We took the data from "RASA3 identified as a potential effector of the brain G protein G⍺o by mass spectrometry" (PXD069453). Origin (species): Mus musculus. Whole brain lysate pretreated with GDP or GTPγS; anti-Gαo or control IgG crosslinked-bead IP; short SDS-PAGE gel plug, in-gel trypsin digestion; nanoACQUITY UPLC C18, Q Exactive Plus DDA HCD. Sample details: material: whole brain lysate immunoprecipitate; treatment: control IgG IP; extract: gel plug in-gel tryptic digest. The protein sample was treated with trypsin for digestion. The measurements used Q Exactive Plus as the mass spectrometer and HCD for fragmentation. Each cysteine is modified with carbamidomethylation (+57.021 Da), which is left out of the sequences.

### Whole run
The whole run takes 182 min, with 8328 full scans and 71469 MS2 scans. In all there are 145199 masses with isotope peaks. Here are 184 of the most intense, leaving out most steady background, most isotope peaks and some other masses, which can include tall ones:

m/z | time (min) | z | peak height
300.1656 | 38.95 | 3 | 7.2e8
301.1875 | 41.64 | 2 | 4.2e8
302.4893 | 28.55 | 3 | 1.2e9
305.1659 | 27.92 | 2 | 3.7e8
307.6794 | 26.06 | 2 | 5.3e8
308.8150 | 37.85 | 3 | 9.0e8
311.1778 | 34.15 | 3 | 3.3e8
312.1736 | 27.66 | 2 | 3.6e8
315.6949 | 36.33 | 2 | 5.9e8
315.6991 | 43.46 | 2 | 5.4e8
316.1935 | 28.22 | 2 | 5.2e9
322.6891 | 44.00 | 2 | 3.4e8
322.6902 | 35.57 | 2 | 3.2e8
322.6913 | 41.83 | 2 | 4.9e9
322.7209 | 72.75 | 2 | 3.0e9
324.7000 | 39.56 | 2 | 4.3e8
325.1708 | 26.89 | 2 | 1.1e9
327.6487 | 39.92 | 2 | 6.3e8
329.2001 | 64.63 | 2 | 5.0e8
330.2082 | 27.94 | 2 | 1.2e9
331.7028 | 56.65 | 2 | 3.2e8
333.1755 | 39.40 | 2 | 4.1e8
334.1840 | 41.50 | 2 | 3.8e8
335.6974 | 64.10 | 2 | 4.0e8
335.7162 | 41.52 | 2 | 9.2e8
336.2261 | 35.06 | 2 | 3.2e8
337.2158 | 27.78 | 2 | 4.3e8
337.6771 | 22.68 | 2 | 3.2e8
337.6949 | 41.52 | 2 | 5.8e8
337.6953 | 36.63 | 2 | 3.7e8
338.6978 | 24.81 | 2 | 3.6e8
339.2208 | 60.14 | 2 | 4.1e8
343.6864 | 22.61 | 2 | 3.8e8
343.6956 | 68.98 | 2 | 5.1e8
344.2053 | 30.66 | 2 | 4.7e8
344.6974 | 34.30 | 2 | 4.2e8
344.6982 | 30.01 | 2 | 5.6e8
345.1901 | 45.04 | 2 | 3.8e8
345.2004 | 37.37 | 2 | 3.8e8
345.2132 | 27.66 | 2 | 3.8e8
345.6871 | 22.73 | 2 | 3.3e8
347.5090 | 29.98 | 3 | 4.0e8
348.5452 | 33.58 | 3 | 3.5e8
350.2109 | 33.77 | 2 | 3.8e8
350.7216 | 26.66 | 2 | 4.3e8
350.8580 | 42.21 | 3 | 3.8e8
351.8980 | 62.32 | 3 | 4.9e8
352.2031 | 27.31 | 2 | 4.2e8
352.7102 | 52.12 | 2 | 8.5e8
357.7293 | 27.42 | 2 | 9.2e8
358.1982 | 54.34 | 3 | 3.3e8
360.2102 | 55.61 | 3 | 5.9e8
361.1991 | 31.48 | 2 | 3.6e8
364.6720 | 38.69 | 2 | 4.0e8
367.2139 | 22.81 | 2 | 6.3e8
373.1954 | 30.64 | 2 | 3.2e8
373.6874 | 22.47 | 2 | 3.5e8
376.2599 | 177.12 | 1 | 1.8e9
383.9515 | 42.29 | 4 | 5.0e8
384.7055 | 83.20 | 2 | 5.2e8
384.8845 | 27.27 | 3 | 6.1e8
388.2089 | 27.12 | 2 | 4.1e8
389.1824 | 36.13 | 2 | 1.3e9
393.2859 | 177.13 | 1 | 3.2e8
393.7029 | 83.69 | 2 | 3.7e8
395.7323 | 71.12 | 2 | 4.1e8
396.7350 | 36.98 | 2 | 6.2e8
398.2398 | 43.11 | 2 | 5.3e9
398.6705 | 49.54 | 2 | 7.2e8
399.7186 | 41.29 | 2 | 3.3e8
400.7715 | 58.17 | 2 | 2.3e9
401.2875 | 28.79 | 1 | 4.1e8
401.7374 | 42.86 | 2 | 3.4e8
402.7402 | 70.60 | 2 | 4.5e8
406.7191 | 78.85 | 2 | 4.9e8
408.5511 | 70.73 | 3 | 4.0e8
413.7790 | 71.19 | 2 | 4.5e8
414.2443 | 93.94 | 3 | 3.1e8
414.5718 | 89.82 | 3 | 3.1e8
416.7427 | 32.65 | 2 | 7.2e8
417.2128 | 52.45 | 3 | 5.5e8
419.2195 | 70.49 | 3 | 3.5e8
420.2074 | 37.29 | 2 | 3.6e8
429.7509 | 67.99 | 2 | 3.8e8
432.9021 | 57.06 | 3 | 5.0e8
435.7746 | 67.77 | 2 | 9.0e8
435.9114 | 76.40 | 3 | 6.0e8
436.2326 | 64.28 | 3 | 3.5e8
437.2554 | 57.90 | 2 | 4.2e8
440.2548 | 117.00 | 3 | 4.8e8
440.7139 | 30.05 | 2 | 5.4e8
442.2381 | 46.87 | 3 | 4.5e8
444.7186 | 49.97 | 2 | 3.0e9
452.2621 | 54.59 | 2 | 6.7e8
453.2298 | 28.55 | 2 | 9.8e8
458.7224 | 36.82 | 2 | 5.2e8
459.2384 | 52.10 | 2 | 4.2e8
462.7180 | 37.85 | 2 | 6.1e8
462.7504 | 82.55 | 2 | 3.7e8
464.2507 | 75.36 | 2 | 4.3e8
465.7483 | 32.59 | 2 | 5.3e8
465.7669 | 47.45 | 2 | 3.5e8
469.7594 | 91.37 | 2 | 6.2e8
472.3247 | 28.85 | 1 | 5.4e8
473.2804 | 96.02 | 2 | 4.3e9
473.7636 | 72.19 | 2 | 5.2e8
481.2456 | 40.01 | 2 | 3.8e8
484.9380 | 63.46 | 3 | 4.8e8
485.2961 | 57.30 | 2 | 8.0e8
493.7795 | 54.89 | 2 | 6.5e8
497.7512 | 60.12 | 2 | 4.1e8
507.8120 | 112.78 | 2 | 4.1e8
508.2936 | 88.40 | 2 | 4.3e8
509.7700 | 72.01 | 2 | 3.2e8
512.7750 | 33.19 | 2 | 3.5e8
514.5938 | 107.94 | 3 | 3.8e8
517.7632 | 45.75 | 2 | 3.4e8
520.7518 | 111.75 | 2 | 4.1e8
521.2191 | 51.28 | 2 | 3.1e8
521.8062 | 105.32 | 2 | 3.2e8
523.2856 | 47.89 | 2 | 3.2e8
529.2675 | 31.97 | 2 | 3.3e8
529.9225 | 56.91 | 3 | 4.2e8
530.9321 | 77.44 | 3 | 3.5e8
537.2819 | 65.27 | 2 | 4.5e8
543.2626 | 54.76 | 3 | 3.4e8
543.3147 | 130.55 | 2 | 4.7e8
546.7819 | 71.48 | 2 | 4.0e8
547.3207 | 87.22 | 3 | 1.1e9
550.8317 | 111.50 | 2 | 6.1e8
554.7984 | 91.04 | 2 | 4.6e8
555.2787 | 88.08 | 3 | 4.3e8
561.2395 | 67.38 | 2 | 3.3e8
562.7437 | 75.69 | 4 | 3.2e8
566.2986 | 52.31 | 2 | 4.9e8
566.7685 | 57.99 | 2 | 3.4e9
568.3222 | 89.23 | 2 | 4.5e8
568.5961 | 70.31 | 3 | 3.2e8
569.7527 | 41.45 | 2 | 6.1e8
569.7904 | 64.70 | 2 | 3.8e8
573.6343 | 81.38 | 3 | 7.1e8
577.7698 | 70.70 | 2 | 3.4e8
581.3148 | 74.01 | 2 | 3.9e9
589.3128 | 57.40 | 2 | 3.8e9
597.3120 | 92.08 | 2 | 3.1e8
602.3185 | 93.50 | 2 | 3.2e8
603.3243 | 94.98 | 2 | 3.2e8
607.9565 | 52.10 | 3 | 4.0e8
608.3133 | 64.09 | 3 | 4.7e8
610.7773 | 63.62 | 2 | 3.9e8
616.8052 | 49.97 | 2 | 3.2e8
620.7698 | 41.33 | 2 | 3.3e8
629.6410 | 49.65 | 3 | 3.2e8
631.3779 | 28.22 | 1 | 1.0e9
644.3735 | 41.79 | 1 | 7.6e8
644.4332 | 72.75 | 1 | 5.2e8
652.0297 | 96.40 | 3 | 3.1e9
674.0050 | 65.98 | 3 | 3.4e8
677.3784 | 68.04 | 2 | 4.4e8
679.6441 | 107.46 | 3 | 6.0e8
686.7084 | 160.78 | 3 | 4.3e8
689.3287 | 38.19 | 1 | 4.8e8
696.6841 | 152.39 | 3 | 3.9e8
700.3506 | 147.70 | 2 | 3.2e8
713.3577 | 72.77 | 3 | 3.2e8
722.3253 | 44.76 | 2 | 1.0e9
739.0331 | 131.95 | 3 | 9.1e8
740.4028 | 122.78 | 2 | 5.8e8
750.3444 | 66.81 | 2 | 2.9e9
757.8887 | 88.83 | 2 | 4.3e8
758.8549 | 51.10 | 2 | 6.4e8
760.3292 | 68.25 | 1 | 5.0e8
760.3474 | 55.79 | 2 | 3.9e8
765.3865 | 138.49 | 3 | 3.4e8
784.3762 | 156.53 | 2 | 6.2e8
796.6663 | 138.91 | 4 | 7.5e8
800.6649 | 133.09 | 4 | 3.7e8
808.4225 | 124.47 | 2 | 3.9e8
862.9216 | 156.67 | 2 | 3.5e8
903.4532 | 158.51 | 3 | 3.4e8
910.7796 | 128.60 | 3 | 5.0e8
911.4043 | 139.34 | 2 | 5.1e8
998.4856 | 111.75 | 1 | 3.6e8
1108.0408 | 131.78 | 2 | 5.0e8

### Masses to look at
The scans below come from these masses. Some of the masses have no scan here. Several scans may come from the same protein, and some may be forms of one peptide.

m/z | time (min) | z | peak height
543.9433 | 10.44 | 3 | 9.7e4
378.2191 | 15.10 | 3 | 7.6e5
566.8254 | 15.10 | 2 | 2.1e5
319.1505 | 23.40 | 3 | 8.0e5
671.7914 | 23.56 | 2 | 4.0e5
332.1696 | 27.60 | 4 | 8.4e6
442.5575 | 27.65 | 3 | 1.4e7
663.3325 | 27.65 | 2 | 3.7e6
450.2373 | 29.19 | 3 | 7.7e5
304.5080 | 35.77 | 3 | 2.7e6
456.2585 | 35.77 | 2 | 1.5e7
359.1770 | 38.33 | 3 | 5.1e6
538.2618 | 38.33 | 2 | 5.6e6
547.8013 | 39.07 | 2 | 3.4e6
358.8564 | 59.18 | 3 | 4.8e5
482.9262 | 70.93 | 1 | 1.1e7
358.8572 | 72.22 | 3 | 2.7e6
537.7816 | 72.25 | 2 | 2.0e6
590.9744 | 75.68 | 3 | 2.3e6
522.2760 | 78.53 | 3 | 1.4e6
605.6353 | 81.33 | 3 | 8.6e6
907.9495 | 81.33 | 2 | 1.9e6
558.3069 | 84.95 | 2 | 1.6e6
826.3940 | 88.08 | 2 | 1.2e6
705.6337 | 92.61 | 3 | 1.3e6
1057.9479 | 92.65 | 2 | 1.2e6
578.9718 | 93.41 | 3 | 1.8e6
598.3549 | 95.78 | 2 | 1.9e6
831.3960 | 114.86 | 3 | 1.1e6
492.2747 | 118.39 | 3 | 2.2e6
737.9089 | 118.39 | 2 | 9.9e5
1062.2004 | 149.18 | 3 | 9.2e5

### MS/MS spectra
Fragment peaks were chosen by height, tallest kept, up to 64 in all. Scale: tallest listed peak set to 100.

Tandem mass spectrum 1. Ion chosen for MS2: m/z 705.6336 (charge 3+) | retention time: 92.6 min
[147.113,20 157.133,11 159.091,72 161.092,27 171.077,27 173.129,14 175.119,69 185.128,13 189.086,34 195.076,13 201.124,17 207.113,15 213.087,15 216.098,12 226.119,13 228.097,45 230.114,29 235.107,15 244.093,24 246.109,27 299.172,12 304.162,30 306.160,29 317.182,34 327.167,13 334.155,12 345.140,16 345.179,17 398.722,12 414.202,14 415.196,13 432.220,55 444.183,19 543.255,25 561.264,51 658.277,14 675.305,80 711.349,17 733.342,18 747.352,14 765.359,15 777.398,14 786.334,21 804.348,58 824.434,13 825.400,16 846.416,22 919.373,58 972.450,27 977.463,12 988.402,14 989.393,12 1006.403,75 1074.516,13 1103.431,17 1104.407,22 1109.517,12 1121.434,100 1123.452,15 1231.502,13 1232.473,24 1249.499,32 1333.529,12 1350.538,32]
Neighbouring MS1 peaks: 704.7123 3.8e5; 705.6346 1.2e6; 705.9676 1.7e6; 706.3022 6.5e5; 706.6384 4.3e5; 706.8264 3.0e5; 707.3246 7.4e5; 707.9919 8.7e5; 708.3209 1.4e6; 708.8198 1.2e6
Best candidate: STGVSFWTQDSDENEQER
Chance of being right: 0.99
Other possibilities: none found
From: Protein phosphatase 1 regulatory subunit 12A (Ppp1r12a, Q9DBR7)
Explained peaks: 159.091 (immonium W); 161.092 (a2); 171.077 (b2-H2O); 175.119 (y1); 189.086 (b2); 207.113 (int SF-CO); 216.098 (int QD-CO); 228.097 (b3-H2O); 230.114 (int TQ); 235.107 (int SF); 244.093 (int QD); 246.109 (b3); 304.162 (y2); 306.160 (int FW-CO); 317.182 (a4); 327.167 (b4-H2O); 334.155 (int FW); 345.140 (int TQD); 345.179 (b4); 414.202 (b5-H2O); 415.196 (y3-NH3); 432.220 (y3); 543.255 (y4-H2O); 561.264 (y4); 658.277 (y5-NH3); 675.305 (y5); 747.352 (b7-H2O); 765.359 (b7); 786.334 (y6-H2O); 804.348 (y6); 919.373 (y7); 988.402 (y8-H2O); 1006.403 (y8); 1103.431 (y9-H2O); 1104.407 (y9-NH3); 1121.434 (y9); 1232.473 (y10-NH3); 1249.499 (y10); 1350.538 (y11)

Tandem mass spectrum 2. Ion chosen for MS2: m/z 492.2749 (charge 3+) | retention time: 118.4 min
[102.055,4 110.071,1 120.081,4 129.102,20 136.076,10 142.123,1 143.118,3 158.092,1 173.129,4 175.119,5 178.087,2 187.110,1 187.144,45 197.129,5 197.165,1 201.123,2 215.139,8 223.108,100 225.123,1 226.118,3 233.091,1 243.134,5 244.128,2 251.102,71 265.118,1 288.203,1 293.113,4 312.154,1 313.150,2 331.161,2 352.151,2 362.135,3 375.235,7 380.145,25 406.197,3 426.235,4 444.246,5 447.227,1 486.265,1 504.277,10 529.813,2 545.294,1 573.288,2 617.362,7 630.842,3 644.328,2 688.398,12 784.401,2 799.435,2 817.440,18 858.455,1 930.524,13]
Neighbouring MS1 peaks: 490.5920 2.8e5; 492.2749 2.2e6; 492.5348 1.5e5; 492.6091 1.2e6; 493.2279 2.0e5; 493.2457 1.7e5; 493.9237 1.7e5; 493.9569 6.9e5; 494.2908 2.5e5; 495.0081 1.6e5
Best candidate: TLSDKLEALESLR
Chance of being right: 0.99
Other possibilities: none found
From: Rootletin (Crocc, Q8CJ40)
Explained peaks: 102.055 (immonium E); 158.092 (y1-NH3); 175.119 (y1); 187.144 (a2); 197.129 (b2-H2O); 215.139 (b2); 244.128 (y4-NH3 2+); 288.203 (y2); 313.150 (int SDK-H2O); 331.161 (int SDK); 375.235 (y3); 444.246 (int LSDK); 486.265 (y4-H2O); 504.277 (y4); 529.813 (y9 2+); 545.294 (b5); 617.362 (y5); 630.842 (y11 2+); 688.398 (y6); 799.435 (y7-H2O); 817.440 (y7); 858.455 (b8); 930.524 (y8)

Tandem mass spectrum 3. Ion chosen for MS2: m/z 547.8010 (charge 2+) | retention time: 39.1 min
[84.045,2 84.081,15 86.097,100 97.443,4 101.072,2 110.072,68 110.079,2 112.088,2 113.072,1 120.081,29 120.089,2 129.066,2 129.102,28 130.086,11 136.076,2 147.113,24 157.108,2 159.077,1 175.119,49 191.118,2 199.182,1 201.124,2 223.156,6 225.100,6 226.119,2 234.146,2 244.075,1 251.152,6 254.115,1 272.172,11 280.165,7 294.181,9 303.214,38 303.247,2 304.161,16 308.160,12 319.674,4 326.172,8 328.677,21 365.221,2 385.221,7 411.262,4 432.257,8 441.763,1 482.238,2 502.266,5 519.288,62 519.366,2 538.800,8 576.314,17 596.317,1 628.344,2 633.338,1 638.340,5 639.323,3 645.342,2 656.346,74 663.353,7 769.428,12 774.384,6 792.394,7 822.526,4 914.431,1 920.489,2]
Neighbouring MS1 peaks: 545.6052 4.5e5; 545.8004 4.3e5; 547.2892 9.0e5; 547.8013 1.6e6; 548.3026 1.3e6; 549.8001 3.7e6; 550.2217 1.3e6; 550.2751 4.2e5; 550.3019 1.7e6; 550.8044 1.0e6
Best candidate: (-17.03)-QTLLHSEKR
Chance of being right: 0.99
Other possibilities: none found
From: Protein phosphatase 1 regulatory subunit 12A (Ppp1r12a, Q9DBR7)
Explained peaks: 84.045 (a1); 84.081 (immonium K-NH3); 86.097 (immonium L/I); 101.072 (immonium Q); 110.072 (immonium H); 112.088 (immonium R-NH3); 157.108 (y1-H2O); 175.119 (y1); 223.156 (int LH-CO); 225.100 (int HS); 251.152 (int LH); 303.214 (y2); 308.160 (b3-H2O); 319.674 (y5-H2O 2+); 326.172 (b3); 328.677 (y5 2+); 385.221 (y6 2+); 432.257 (y3); 441.763 (y7 2+); 482.238 (int HSEK); 502.266 (y4-NH3); 519.288 (y4); 538.800 (parent-H2O 2+); 576.314 (b5); 638.340 (y5-H2O); 639.323 (y5-NH3); 645.342 (b6-H2O); 656.346 (y5); 663.353 (b6); 769.428 (y6); 774.384 (b7-H2O); 792.394 (b7); 920.489 (b8)

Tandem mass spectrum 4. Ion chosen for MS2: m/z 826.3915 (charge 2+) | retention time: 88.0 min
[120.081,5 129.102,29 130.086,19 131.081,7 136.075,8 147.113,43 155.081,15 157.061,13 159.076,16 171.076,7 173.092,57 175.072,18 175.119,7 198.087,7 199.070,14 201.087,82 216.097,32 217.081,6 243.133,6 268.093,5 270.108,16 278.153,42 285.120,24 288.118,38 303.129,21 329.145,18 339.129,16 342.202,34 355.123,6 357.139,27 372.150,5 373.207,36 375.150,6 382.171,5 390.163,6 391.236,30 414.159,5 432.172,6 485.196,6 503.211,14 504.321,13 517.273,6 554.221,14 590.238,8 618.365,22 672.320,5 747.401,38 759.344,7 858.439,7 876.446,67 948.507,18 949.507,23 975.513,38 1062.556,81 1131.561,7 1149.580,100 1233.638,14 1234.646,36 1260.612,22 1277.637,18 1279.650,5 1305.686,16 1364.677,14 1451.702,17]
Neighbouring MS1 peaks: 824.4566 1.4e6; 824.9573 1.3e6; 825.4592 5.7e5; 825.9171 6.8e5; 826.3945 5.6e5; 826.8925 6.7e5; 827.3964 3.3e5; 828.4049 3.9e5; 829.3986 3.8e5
Best candidate: AESSQSSVEENLLMK
Chance of being right: 0.90
Other possibilities: none found
From: Unconventional myosin-Vb (Myo5b, P21271)
Explained peaks: 129.102 (y1-H2O); 130.086 (y1-NH3); 147.113 (y1); 157.061 (int SS-H2O); 173.092 (a2); 175.072 (int SS); 198.087 (int SQ-H2O); 199.070 (int ES-H2O); 201.087 (b2); 216.097 (int SQ); 217.081 (int ES); 270.108 (b3-H2O); 278.153 (y2); 285.120 (int SSQ-H2O); 288.118 (b3); 303.129 (int SSQ); 357.139 (b4-H2O); 375.150 (b4); 390.163 (int SSQS); 391.236 (y3); 432.172 (int ESSQ); 485.196 (b5-H2O); 503.211 (b5); 504.321 (y4); 590.238 (b6); 618.365 (y5); 747.401 (y6); 858.439 (y7-H2O); 876.446 (y7); 975.513 (y8); 1062.556 (y9); 1131.561 (y10-H2O); 1149.580 (y10); 1260.612 (y11-NH3); 1277.637 (y11); 1364.677 (y12); 1451.702 (y13)

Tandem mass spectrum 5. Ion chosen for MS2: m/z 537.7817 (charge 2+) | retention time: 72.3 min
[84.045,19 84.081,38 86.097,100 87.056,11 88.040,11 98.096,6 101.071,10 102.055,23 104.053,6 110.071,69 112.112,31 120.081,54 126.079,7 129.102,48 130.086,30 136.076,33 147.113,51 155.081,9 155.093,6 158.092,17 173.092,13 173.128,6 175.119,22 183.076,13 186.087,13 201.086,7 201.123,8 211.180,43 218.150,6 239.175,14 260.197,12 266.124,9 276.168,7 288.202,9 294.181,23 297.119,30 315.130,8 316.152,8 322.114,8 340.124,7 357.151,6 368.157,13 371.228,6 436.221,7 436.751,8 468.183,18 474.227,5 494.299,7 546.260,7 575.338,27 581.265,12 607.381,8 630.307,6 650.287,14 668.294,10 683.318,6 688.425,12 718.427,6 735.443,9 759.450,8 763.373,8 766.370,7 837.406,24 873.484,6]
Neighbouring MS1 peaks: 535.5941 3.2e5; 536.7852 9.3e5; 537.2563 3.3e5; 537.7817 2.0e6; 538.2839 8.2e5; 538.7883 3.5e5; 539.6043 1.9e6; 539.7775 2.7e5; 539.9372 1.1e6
Best candidate: DSHQISIFK
Chance of being right: 0.99
Other possibilities: none found
From: Unconventional myosin-Vb (Myo5b, P21271)
Explained peaks: 84.045 (immonium Q-NH3); 84.081 (immonium K-NH3); 86.097 (immonium L/I); 88.040 (a1); 101.071 (immonium Q); 110.071 (immonium H); 120.081 (immonium F); 129.102 (y1-H2O); 130.086 (y1-NH3); 147.113 (y1); 173.128 (int IS-CO); 201.123 (int IS); 266.124 (int HQ); 276.168 (y2-H2O); 294.181 (y2); 322.114 (b3-H2O); 340.124 (b3); 436.751 (y7 2+); 468.183 (b4); 494.299 (y4); 581.265 (b5); 607.381 (y5); 650.287 (b6-H2O); 668.294 (b6); 735.443 (y6); 763.373 (b7-H2O)

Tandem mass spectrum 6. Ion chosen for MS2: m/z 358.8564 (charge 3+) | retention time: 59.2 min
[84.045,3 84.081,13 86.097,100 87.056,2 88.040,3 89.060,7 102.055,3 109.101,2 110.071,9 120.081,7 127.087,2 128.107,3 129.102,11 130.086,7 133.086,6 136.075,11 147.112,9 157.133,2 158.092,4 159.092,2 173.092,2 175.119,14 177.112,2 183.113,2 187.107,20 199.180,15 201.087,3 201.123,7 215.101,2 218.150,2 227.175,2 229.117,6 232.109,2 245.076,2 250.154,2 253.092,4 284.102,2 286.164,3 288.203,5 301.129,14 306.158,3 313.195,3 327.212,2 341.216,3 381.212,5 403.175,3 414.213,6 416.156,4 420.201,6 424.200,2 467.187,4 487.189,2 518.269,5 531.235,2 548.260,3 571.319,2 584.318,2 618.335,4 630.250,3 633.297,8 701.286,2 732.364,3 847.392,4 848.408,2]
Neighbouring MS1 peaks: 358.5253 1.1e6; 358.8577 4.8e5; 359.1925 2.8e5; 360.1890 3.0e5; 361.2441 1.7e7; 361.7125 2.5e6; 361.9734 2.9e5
Best candidate: YHIIGANMR
Chance of being right: 0.99
Other possibilities: none found
From: Unconventional myosin-Vb (Myo5b, P21271)
Explained peaks: 86.097 (immonium L/I); 87.056 (immonium N); 110.071 (immonium H); 136.075 (immonium Y); 158.092 (y1-NH3); 175.119 (y1); 199.180 (int II-CO); 227.175 (int II); 301.129 (b2); 306.158 (y2); 403.175 (y3-NH3); 414.213 (b3); 420.201 (y3); 531.235 (y5-NH3); 548.260 (y5); 584.318 (b5)

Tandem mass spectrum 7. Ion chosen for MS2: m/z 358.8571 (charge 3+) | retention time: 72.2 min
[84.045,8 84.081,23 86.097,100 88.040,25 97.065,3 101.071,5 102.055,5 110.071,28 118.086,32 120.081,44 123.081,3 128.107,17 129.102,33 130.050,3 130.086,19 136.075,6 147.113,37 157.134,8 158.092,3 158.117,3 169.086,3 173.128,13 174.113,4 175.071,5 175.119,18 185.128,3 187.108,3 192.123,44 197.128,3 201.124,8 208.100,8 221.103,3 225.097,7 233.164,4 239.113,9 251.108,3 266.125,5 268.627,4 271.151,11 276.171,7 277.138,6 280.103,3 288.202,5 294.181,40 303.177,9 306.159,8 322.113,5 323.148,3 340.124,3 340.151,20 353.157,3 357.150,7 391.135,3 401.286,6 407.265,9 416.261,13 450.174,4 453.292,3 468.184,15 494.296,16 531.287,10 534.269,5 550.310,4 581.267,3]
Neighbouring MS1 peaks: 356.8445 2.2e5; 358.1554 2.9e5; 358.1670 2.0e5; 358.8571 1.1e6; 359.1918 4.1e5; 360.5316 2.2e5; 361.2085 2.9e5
Same neutral mass as scan 5, at another charge and at about the same time. Shared peaks include that scan's b3, b4, b5, y1, y2 and y4.
Best candidate: DSHQISIFK
Chance of being right: 0.99
Other possibilities: none found
From: Unconventional myosin-Vb (Myo5b, P21271)
Explained peaks: 84.045 (immonium Q-NH3); 84.081 (immonium K-NH3); 86.097 (immonium L/I); 88.040 (a1); 101.071 (immonium Q); 110.071 (immonium H); 120.081 (immonium F); 129.102 (y1-H2O); 130.086 (y1-NH3); 147.113 (y1); 173.128 (int IS-CO); 175.071 (a2); 201.124 (int IS); 225.097 (int SH); 266.125 (int HQ); 276.171 (y2-H2O); 294.181 (y2); 322.113 (b3-H2O); 340.124 (b3); 353.157 (int SHQ); 407.265 (y3); 450.174 (b4-H2O); 468.184 (b4); 494.296 (y4); 581.267 (b5)

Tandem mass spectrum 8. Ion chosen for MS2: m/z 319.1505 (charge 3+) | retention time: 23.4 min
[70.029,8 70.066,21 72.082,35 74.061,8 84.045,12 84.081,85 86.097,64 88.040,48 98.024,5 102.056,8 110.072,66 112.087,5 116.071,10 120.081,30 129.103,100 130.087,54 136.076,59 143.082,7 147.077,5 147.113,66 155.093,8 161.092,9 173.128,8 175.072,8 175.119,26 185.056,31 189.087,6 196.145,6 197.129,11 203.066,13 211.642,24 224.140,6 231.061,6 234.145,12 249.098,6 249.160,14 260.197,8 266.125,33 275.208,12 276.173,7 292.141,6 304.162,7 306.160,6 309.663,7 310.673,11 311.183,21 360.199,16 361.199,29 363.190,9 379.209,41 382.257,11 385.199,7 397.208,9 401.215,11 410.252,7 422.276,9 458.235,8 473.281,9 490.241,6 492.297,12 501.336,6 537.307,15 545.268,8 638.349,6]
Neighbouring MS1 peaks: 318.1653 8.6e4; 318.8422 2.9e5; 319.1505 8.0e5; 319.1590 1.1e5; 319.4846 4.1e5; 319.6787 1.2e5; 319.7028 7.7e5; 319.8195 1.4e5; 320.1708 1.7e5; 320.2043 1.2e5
Best candidate: DDSTDFKK
Chance of being right: 0.99
Other possibilities: none found
From: Protein phosphatase 1 regulatory subunit 12A (Ppp1r12a, Q9DBR7)
Explained peaks: 74.061 (y1 2+); 84.081 (immonium K-NH3); 88.040 (a1); 120.081 (immonium F); 129.103 (y1-H2O); 130.087 (y1-NH3); 147.113 (y1); 203.066 (a2); 211.642 (y3 2+); 231.061 (b2); 275.208 (y2); 310.673 (y5-H2O 2+); 422.276 (y3); 537.307 (y4); 638.349 (y5)

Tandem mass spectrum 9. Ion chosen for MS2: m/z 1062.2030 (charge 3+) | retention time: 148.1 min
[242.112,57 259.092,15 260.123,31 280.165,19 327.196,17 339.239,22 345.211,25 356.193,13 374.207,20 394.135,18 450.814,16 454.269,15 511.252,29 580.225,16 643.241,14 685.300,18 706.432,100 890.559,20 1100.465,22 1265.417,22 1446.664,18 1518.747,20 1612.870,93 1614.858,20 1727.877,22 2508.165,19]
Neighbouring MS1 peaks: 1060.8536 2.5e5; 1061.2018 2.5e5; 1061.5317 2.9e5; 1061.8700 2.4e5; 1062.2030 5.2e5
Best candidate: not identified

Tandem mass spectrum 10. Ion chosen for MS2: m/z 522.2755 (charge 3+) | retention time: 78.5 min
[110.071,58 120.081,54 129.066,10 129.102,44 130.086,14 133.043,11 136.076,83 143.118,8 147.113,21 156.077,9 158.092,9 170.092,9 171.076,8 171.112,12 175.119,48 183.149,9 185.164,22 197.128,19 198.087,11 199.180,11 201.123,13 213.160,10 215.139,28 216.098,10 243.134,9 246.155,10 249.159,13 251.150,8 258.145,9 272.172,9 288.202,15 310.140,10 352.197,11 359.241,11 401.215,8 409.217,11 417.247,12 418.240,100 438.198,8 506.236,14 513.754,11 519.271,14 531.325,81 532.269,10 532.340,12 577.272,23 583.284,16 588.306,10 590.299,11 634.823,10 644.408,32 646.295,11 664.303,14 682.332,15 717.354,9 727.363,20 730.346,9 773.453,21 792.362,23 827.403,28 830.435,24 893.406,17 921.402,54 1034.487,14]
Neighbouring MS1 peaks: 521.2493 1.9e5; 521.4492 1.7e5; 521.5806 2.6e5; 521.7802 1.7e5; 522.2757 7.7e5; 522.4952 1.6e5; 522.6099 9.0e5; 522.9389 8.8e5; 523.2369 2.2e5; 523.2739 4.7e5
Best candidate: GRYEASQELLGSVR
Chance of being right: 0.99
Other possibilities: none found
From: Rootletin (Crocc, Q8CJ40)
Explained peaks: 136.076 (immonium Y); 143.118 (int LG-CO); 158.092 (y1-NH3); 171.112 (int LG); 175.119 (y1); 198.087 (int SQ-H2O); 215.139 (int EL-CO); 216.098 (int SQ); 243.134 (int EL); 258.145 (int LGS); 401.215 (y4-NH3); 418.240 (y4); 506.236 (b4); 531.325 (y5); 577.272 (b5); 644.408 (y6); 646.295 (b6-H2O); 664.303 (b6); 773.453 (y7); 792.362 (b7); 893.406 (a8); 921.402 (b8); 1034.487 (b9)

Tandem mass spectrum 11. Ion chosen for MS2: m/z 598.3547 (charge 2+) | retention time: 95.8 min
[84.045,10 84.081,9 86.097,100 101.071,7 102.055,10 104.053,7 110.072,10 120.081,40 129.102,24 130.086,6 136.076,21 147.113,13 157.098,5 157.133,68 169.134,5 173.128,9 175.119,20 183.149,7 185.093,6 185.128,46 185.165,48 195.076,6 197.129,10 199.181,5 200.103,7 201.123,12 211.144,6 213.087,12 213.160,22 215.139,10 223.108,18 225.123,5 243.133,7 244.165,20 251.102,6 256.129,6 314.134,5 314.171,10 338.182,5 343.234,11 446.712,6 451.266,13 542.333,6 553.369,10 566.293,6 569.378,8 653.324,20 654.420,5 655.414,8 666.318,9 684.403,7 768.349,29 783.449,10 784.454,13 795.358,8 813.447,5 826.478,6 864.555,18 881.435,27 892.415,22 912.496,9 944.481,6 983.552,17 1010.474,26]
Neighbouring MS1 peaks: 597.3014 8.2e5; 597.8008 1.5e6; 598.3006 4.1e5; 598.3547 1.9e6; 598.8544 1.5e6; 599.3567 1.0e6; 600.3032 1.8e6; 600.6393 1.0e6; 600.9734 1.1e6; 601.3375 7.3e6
Best candidate: VIAQELANLPK
Chance of being right: 0.99
Other possibilities: none found
From: Receptor-type tyrosine-protein phosphatase N2 (Ptprn2, P80560)
Explained peaks: 84.045 (immonium E-H2O); 84.081 (immonium K-NH3); 86.097 (immonium L/I); 101.071 (immonium Q); 102.055 (immonium E); 129.102 (y1-H2O); 130.086 (y1-NH3); 147.113 (y1); 185.165 (a2); 213.160 (b2); 244.165 (y2); 314.171 (int ELA); 542.333 (y5); 655.414 (y6); 784.454 (y7); 983.552 (y9)

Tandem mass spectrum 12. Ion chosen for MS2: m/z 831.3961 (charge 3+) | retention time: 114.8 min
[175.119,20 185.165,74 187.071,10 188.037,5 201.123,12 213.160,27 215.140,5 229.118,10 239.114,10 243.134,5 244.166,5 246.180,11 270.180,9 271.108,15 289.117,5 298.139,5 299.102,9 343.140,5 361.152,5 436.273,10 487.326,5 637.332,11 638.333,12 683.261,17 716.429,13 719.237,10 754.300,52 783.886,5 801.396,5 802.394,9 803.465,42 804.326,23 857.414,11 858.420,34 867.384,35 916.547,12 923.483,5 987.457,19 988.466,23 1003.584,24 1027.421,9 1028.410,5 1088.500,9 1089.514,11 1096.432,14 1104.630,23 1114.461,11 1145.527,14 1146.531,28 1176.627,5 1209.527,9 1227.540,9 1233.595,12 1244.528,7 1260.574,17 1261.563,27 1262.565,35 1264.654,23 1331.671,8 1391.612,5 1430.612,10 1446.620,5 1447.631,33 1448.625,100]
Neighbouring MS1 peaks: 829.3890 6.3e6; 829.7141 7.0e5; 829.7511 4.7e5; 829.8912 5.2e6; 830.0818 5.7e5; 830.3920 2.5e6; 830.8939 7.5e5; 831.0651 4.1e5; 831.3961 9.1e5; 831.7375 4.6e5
Best candidate: THEDAEAICSLCTSLSTQQIVK picked at isotope +1
Chance of being right: 0.99
Other possibilities: none found
From: Unconventional myosin-Vb (Myo5b, P21271)
Explained peaks: 239.114 (b2); 244.166 (y4 2+); 246.180 (y2); 361.152 (int ICS); 487.326 (y4); 683.261 (b6); 716.429 (y6); 754.300 (b7); 803.465 (y7); 867.384 (b8); 916.547 (y8); 1003.584 (y9); 1027.421 (b9); 1096.432 (b10-H2O); 1104.630 (y10); 1114.461 (b10); 1209.527 (b11-H2O); 1227.540 (b11); 1264.654 (y11)

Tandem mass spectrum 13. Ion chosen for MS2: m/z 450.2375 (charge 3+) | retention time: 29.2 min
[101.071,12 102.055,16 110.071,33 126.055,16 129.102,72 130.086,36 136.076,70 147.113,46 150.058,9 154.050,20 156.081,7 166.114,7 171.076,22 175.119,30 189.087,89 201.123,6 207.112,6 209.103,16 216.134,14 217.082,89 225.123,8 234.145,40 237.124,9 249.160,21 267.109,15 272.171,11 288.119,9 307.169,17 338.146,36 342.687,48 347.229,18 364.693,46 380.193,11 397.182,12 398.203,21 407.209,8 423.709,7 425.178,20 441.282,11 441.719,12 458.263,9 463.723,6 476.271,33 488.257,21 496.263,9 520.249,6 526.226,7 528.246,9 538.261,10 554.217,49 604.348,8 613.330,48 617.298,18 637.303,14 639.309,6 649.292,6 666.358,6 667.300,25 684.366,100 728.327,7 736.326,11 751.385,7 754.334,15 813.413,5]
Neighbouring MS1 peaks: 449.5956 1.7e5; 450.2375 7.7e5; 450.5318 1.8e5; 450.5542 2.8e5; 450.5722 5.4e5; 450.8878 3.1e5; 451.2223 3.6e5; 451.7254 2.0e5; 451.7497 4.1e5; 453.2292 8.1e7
Best candidate: KLQAYQEGQQR
Chance of being right: 0.90
Other possibilities: none found
From: Rootletin (Crocc, Q8CJ40)
Explained peaks: 101.071 (immonium Q); 102.055 (immonium E); 136.076 (immonium Y); 175.119 (y1); 441.282 (b4); 488.257 (y4); 604.348 (b5); 617.298 (y5); 728.327 (y6-NH3)

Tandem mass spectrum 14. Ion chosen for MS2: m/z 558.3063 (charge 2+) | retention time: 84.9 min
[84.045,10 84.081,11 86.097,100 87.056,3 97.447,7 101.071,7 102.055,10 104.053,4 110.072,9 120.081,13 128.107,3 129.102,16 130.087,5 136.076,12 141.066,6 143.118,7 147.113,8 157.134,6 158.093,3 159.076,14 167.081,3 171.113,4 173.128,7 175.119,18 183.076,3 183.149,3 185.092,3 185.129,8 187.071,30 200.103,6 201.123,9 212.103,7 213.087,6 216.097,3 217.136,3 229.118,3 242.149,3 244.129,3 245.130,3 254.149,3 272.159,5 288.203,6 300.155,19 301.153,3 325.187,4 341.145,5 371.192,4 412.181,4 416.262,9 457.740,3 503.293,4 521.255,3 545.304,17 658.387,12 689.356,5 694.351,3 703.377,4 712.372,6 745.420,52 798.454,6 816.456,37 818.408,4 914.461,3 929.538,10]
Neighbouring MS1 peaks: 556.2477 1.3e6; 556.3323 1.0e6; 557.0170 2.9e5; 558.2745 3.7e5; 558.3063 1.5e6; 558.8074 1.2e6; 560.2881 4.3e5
Best candidate: GELASLELQR
Chance of being right: 0.99
Other possibilities: none found
From: Rootletin (Crocc, Q8CJ40)
Explained peaks: 84.045 (immonium E-H2O); 86.097 (immonium L/I); 101.071 (immonium Q); 102.055 (immonium E); 157.134 (int LA-CO); 158.093 (y1-NH3); 159.076 (a2); 173.128 (int SL-CO); 175.119 (y1); 185.129 (int LA); 187.071 (b2); 201.123 (int SL); 242.149 (int LQ); 272.159 (a3); 300.155 (b3); 371.192 (b4); 416.262 (y3); 545.304 (y4); 658.387 (y5); 745.420 (y6); 816.456 (y7); 929.538 (y8)

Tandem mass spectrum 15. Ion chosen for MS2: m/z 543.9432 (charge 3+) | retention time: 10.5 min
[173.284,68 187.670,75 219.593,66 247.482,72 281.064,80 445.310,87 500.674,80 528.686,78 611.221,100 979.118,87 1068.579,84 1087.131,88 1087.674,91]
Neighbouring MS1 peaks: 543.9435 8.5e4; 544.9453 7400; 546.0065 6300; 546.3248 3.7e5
Best candidate: unidentified

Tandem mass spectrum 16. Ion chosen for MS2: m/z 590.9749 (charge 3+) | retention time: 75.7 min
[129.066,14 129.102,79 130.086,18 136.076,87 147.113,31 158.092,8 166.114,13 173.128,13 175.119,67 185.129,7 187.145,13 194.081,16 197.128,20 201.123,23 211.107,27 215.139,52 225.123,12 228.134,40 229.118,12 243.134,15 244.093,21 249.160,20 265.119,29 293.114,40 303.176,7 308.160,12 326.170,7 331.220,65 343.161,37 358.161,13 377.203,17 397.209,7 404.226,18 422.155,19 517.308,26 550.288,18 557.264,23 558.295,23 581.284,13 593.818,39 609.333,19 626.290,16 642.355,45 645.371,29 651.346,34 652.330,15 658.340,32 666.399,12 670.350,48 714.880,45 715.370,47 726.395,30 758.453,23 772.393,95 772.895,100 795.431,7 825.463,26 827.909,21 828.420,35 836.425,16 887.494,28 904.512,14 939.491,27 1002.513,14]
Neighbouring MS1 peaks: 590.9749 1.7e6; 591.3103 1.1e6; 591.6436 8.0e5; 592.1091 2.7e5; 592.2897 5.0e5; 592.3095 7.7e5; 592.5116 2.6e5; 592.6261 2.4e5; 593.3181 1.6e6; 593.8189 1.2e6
Best candidate: VQDLEAAQALAQSDRR
Chance of being right: 0.99
Other possibilities: none found
From: Unconventional myosin-Vb (Myo5b, P21271)
Explained peaks: 158.092 (y1-NH3); 166.114 (y2 2+); 175.119 (y1); 211.107 (b2-NH3); 228.134 (b2); 331.220 (y2); 343.161 (b3); 358.161 (int DLE); 558.295 (y10 2+); 593.818 (y11 2+); 658.340 (y12 2+); 714.880 (y13 2+); 772.393 (y14 2+); 772.895 (y14 2+ M+1); 827.909 (y15-NH3 2+); 836.425 (y15 2+)

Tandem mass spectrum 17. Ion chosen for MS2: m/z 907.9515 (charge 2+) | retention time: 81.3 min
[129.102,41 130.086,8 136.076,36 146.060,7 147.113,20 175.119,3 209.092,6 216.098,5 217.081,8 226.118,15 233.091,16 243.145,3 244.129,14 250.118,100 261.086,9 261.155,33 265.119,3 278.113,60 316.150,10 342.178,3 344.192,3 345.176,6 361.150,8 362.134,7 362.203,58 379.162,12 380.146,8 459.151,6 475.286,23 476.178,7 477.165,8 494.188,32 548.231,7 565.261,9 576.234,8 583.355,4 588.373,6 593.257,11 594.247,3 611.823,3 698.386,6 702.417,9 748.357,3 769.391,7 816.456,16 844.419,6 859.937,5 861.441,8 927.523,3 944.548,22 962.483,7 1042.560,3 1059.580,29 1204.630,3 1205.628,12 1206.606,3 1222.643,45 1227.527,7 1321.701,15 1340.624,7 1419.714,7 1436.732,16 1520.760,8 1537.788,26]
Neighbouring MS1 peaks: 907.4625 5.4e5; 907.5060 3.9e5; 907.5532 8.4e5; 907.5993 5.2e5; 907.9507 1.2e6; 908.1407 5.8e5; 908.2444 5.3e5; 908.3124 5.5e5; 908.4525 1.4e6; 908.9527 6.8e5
Best candidate: NYTDVYDKNNLLTNK
Chance of being right: 0.99
Other possibilities: none found
From: Guanine deaminase (Gda, Q9R111)
Explained peaks: 129.102 (y1-H2O); 130.086 (y1-NH3); 136.076 (immonium Y); 147.113 (y1); 216.098 (int TN); 217.081 (int TD); 243.145 (y2-H2O); 244.129 (y2-NH3); 250.118 (a2); 261.086 (b2-NH3); 261.155 (y2); 265.119 (int YT); 278.113 (b2); 316.150 (int TDV); 342.178 (int NNL); 344.192 (y3-H2O); 345.176 (y3-NH3); 361.150 (b3-H2O); 362.134 (b3-NH3); 362.203 (y3); 379.162 (b3); 380.146 (int YTD); 475.286 (y4); 476.178 (b4-H2O); 477.165 (b4-NH3); 494.188 (b4); 548.231 (b9-H2O 2+); 565.261 (a5); 576.234 (b5-NH3); 588.373 (y5); 593.257 (b5); 611.823 (y10 2+); 702.417 (y6); 769.391 (y13 2+); 816.456 (y7); 927.523 (y8-NH3); 944.548 (y8); 1042.560 (y9-NH3); 1059.580 (y9); 1204.630 (y10-H2O); 1205.628 (y10-NH3); 1222.643 (y10); 1227.527 (b10); 1321.701 (y11); 1340.624 (b11); 1419.714 (y12-NH3); 1436.732 (y12); 1520.760 (y13-NH3); 1537.788 (y13)

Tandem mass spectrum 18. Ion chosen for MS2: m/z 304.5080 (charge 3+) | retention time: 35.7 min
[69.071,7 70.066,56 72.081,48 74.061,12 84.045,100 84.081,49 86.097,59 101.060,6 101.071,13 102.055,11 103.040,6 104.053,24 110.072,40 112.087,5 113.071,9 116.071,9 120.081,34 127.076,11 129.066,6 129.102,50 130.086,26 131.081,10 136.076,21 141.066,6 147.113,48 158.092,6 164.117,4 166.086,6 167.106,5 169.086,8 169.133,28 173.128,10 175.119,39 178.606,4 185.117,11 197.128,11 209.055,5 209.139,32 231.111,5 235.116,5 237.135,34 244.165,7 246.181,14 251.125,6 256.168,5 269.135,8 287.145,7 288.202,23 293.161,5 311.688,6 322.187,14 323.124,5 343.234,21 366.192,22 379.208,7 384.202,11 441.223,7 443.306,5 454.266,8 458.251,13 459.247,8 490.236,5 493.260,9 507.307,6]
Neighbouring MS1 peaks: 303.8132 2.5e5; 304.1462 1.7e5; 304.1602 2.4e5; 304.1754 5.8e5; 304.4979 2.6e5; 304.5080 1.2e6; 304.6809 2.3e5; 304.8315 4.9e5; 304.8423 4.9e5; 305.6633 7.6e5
Best candidate: HVFGQPVK
Chance of being right: 0.99
Other possibilities: none found
From: Coronin-1B (Coro1b, Q9WUM3)
Explained peaks: 70.066 (immonium P); 72.081 (immonium V); 74.061 (y1 2+); 84.045 (immonium Q-NH3); 84.081 (immonium K-NH3); 101.071 (immonium Q); 110.072 (immonium H); 120.081 (immonium F); 129.102 (y1-H2O); 130.086 (y1-NH3); 147.113 (y1); 209.139 (a2); 237.135 (b2); 246.181 (y2); 343.234 (y3); 366.192 (b3-H2O); 384.202 (b3); 441.223 (b4); 454.266 (y4-NH3)

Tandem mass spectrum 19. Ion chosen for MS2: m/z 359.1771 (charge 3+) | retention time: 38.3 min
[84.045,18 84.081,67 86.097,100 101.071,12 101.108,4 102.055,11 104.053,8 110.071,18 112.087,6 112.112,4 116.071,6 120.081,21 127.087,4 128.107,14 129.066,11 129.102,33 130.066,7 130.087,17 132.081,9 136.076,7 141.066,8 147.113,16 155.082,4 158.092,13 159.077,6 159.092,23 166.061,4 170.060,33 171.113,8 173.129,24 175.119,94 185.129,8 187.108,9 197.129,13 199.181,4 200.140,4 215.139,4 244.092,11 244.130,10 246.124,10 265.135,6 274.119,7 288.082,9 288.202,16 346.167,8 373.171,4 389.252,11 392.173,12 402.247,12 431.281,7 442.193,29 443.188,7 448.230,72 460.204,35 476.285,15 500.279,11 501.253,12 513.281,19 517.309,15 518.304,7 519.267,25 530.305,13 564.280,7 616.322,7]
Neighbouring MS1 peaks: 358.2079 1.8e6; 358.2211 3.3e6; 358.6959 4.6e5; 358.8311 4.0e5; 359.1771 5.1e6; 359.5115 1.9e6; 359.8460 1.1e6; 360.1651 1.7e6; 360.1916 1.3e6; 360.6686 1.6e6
Best candidate: KDESPASWR
Chance of being right: 0.99
Other possibilities: none found
From: Protein phosphatase 1 regulatory subunit 12A (Ppp1r12a, Q9DBR7)
Explained peaks: 84.045 (immonium E-H2O); 84.081 (immonium K-NH3); 101.108 (a1); 102.055 (immonium E); 112.087 (immonium R-NH3); 158.092 (y1-NH3); 159.092 (immonium W); 175.119 (y1); 244.130 (b2); 373.171 (b3); 442.193 (b4-H2O); 448.230 (y3); 460.204 (b4); 501.253 (y4-H2O); 519.267 (y4); 616.322 (y5)

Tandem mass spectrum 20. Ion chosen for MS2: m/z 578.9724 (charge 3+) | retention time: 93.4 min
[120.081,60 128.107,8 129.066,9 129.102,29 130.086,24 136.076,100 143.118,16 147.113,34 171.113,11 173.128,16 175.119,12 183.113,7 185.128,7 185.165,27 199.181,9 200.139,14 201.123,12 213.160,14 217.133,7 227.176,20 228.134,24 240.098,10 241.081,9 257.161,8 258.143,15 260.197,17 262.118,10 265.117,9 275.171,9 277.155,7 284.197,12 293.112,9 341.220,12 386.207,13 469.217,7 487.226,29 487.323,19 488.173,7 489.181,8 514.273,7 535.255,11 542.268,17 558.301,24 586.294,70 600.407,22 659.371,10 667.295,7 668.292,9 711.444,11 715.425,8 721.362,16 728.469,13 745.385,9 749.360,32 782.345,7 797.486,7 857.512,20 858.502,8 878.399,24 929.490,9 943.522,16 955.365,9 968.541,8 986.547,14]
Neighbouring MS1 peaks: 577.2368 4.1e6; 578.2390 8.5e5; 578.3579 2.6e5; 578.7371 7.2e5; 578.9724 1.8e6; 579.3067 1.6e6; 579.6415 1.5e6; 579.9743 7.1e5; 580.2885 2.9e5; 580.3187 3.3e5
Best candidate: NRDTVYEEQINILK
Chance of being right: 0.99
Other possibilities: none found
From: Unconventional myosin-Vb (Myo5b, P21271)
Explained peaks: 129.102 (y1-H2O); 130.086 (y1-NH3); 136.076 (immonium Y); 147.113 (y1); 173.128 (int TV-CO); 183.113 (int TV-H2O); 199.181 (int IL-CO); 200.139 (int IN-CO); 201.123 (int TV); 227.176 (int IL); 228.134 (int IN); 260.197 (y2); 265.117 (int YE-CO); 293.112 (int YE); 341.220 (int INI); 469.217 (b4-H2O); 487.226 (b4); 487.323 (y4); 558.301 (a5); 586.294 (b5); 600.407 (y5); 711.444 (y6-NH3); 721.362 (a6); 728.469 (y6); 749.360 (b6); 857.512 (y7); 878.399 (b7); 968.541 (y8-H2O); 986.547 (y8)

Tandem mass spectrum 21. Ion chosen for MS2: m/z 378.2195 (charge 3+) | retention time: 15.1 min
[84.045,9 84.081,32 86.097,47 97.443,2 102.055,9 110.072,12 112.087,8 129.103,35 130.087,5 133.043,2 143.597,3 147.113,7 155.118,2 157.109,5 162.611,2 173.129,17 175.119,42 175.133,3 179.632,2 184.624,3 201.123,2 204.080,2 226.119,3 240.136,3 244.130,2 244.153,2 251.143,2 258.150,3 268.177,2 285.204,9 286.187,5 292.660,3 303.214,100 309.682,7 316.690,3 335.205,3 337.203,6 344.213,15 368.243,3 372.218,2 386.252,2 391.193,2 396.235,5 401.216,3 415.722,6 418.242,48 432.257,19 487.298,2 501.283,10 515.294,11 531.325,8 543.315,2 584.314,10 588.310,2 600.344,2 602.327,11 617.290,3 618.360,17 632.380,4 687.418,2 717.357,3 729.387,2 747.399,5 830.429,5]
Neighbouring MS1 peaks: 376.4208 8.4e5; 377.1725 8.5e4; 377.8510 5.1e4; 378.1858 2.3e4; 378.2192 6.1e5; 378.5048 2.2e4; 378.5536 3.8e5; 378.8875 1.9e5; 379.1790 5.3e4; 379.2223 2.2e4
Best candidate: RSAISVTDKR
Chance of being right: 0.90
Other possibilities: none found
From: ATP-binding cassette sub-family C member 12 (Abcc12, Q80WJ6)
Explained peaks: 84.081 (immonium K-NH3); 86.097 (immonium L/I); 112.087 (immonium R-NH3); 143.597 (y2-NH3 2+); 157.109 (y1-H2O); 173.129 (int IS-CO); 175.119 (y1); 201.123 (int IS); 244.130 (int DK); 251.143 (y4-H2O 2+); 258.150 (b5 2+); 285.204 (y2-H2O); 286.187 (y2-NH3); 303.214 (y2); 309.682 (y5 2+); 372.218 (parent-H2O 3+); 401.216 (y3-NH3); 415.722 (b8 2+); 418.242 (y3); 487.298 (a5); 501.283 (y4-H2O); 515.294 (b5); 600.344 (y5-H2O); 618.360 (y5)

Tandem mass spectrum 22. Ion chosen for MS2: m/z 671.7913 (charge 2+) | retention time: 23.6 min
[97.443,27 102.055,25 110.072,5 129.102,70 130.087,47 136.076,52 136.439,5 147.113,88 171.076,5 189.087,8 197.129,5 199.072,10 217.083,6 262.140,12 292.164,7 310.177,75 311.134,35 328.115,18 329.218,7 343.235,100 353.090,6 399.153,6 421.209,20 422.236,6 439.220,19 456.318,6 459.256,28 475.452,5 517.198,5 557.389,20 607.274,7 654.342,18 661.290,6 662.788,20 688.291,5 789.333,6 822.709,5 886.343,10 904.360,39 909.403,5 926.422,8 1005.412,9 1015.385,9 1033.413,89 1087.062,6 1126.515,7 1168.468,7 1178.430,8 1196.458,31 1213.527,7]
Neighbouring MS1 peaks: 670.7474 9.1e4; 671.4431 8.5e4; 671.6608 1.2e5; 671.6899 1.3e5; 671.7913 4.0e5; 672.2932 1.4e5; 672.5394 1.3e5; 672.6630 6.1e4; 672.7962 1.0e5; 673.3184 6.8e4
Best candidate: ESEASREDEYK
Chance of being right: 0.99
Other possibilities: none found
From: Protein phosphatase 1 regulatory subunit 12A (Ppp1r12a, Q9DBR7)
Explained peaks: 102.055 (a1); 129.102 (y1-H2O); 130.087 (y1-NH3); 136.076 (immonium Y); 147.113 (y1); 189.087 (a2); 199.072 (b2-H2O); 217.083 (b2); 292.164 (y2-H2O); 310.177 (y2); 328.115 (b3-H2O); 399.153 (b4-H2O); 421.209 (y3-H2O); 439.220 (y3); 517.198 (b9 2+); 607.274 (y10 2+); 662.788 (parent-H2O 2+); 789.333 (b7); 886.343 (b8-H2O); 904.360 (b8); 909.403 (y7-NH3); 926.422 (y7); 1005.412 (a9); 1015.385 (b9-H2O); 1033.413 (b9); 1126.515 (y9); 1196.458 (b10); 1213.527 (y10)

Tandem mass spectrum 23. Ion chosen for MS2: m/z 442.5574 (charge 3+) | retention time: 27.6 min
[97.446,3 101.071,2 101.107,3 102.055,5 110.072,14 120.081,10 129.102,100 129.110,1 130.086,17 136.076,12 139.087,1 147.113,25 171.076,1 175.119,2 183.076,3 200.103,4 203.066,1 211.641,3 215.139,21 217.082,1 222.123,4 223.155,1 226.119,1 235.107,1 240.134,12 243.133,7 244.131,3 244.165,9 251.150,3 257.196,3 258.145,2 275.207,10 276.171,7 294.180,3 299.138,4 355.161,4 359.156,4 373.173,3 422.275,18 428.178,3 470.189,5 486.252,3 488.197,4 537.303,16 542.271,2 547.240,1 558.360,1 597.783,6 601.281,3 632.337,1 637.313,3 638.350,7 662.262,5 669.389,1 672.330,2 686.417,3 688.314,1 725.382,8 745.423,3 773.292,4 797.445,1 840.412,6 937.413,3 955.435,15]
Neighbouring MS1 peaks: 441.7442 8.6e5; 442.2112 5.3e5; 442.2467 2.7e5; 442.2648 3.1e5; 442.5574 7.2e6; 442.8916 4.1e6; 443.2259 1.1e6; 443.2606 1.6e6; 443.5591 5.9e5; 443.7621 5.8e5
Relative to scan 8, the neutral mass is about 370.22 Da heavier. The peaks in common include that scan's y1, y2, y3, y3 2+, y4 and y5. Moved by the same mass: that scan's b2 to 601.281 (b5 here).
Best candidate: LEKDDSTDFKK
Chance of being right: 0.99
Other possibilities: none found
From: Protein phosphatase 1 regulatory subunit 12A (Ppp1r12a, Q9DBR7)
Explained peaks: 101.107 (immonium K); 102.055 (immonium E); 120.081 (immonium F); 129.102 (y1-H2O); 130.086 (y1-NH3); 147.113 (y1); 203.066 (int DS); 211.641 (y3 2+); 215.139 (a2); 217.082 (int TD); 240.134 (int EK-H2O); 243.133 (b2); 244.131 (int KD); 257.196 (y2-H2O); 258.145 (int EK); 275.207 (y2); 276.171 (int FK); 355.161 (int EKD-H2O); 359.156 (int KDD); 373.173 (int EKD); 422.275 (y3); 486.252 (b4); 488.197 (int EKDD); 537.303 (y4); 542.271 (y9 2+); 597.783 (y10-H2O 2+); 601.281 (b5); 638.350 (y5); 688.314 (b6); 725.382 (y6); 840.412 (y7); 955.435 (y8)

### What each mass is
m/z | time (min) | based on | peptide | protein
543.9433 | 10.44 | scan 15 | unassigned | -
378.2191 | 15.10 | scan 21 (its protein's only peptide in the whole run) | RSAISVTDKR | Abcc12 (rests on one peptide)
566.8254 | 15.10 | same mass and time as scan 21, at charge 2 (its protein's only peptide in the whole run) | RSAISVTDKR | Abcc12 (rests on one peptide)
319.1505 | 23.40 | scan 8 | DDSTDFKK | Ppp1r12a
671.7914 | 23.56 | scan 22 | ESEASREDEYK | Ppp1r12a
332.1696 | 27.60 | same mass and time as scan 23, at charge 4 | LEKDDSTDFKK | Ppp1r12a
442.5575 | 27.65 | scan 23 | LEKDDSTDFKK | Ppp1r12a
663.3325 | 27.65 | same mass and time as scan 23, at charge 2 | LEKDDSTDFKK | Ppp1r12a
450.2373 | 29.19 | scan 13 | KLQAYQEGQQR | Crocc
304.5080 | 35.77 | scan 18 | HVFGQPVK | Coro1b
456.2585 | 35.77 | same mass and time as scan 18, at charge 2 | HVFGQPVK | Coro1b
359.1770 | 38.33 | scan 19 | KDESPASWR | Ppp1r12a
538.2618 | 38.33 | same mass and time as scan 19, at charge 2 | KDESPASWR | Ppp1r12a
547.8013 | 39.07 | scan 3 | (-17.03)-QTLLHSEKR | Ppp1r12a
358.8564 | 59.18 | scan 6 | YHIIGANMR | Myo5b
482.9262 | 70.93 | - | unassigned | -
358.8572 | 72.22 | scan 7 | DSHQISIFK | Myo5b
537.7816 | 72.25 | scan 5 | DSHQISIFK | Myo5b
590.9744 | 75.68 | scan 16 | VQDLEAAQALAQSDRR | Myo5b
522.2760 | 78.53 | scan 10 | GRYEASQELLGSVR | Crocc
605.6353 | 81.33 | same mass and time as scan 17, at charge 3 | NYTDVYDKNNLLTNK | Gda
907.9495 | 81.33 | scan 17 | NYTDVYDKNNLLTNK | Gda
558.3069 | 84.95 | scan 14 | GELASLELQR | Crocc
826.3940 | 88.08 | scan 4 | AESSQSSVEENLLMK | Myo5b
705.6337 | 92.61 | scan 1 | STGVSFWTQDSDENEQER | Ppp1r12a
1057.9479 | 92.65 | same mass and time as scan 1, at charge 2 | STGVSFWTQDSDENEQER | Ppp1r12a
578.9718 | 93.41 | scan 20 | NRDTVYEEQINILK | Myo5b
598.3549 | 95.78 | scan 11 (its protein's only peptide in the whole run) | VIAQELANLPK | Ptprn2 (rests on one peptide)
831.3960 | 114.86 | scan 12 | THEDAEAICSLCTSLSTQQIVK picked at isotope +1 | Myo5b
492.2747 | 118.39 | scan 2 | TLSDKLEALESLR | Crocc
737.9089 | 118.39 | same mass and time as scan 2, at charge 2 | TLSDKLEALESLR | Crocc
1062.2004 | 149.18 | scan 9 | unassigned | -

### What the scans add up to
- Scans 1, 3, 8, 19, 22 and 23: 6 peptides of Protein phosphatase 1 regulatory subunit 12A (Ppp1r12a, Q9DBR7). These scans cover residues 287-295, 429-437, 743-753, 851-868 and 923-933 of its 1029 residues.
- Scans 2, 10, 13 and 14: 4 peptides of Rootletin (Crocc, Q8CJ40). These scans cover residues 160-170, 424-436, 541-554 and 1789-1798 of its 2009 residues.
- Scans 4, 5, 6, 7, 12, 16 and 20: 6 peptides of Unconventional myosin-Vb (Myo5b, P21271). These scans cover residues 232-240, 319-327, 568-581, 1045-1059, 1404-1419 and 1723-1744 of its 1818 residues.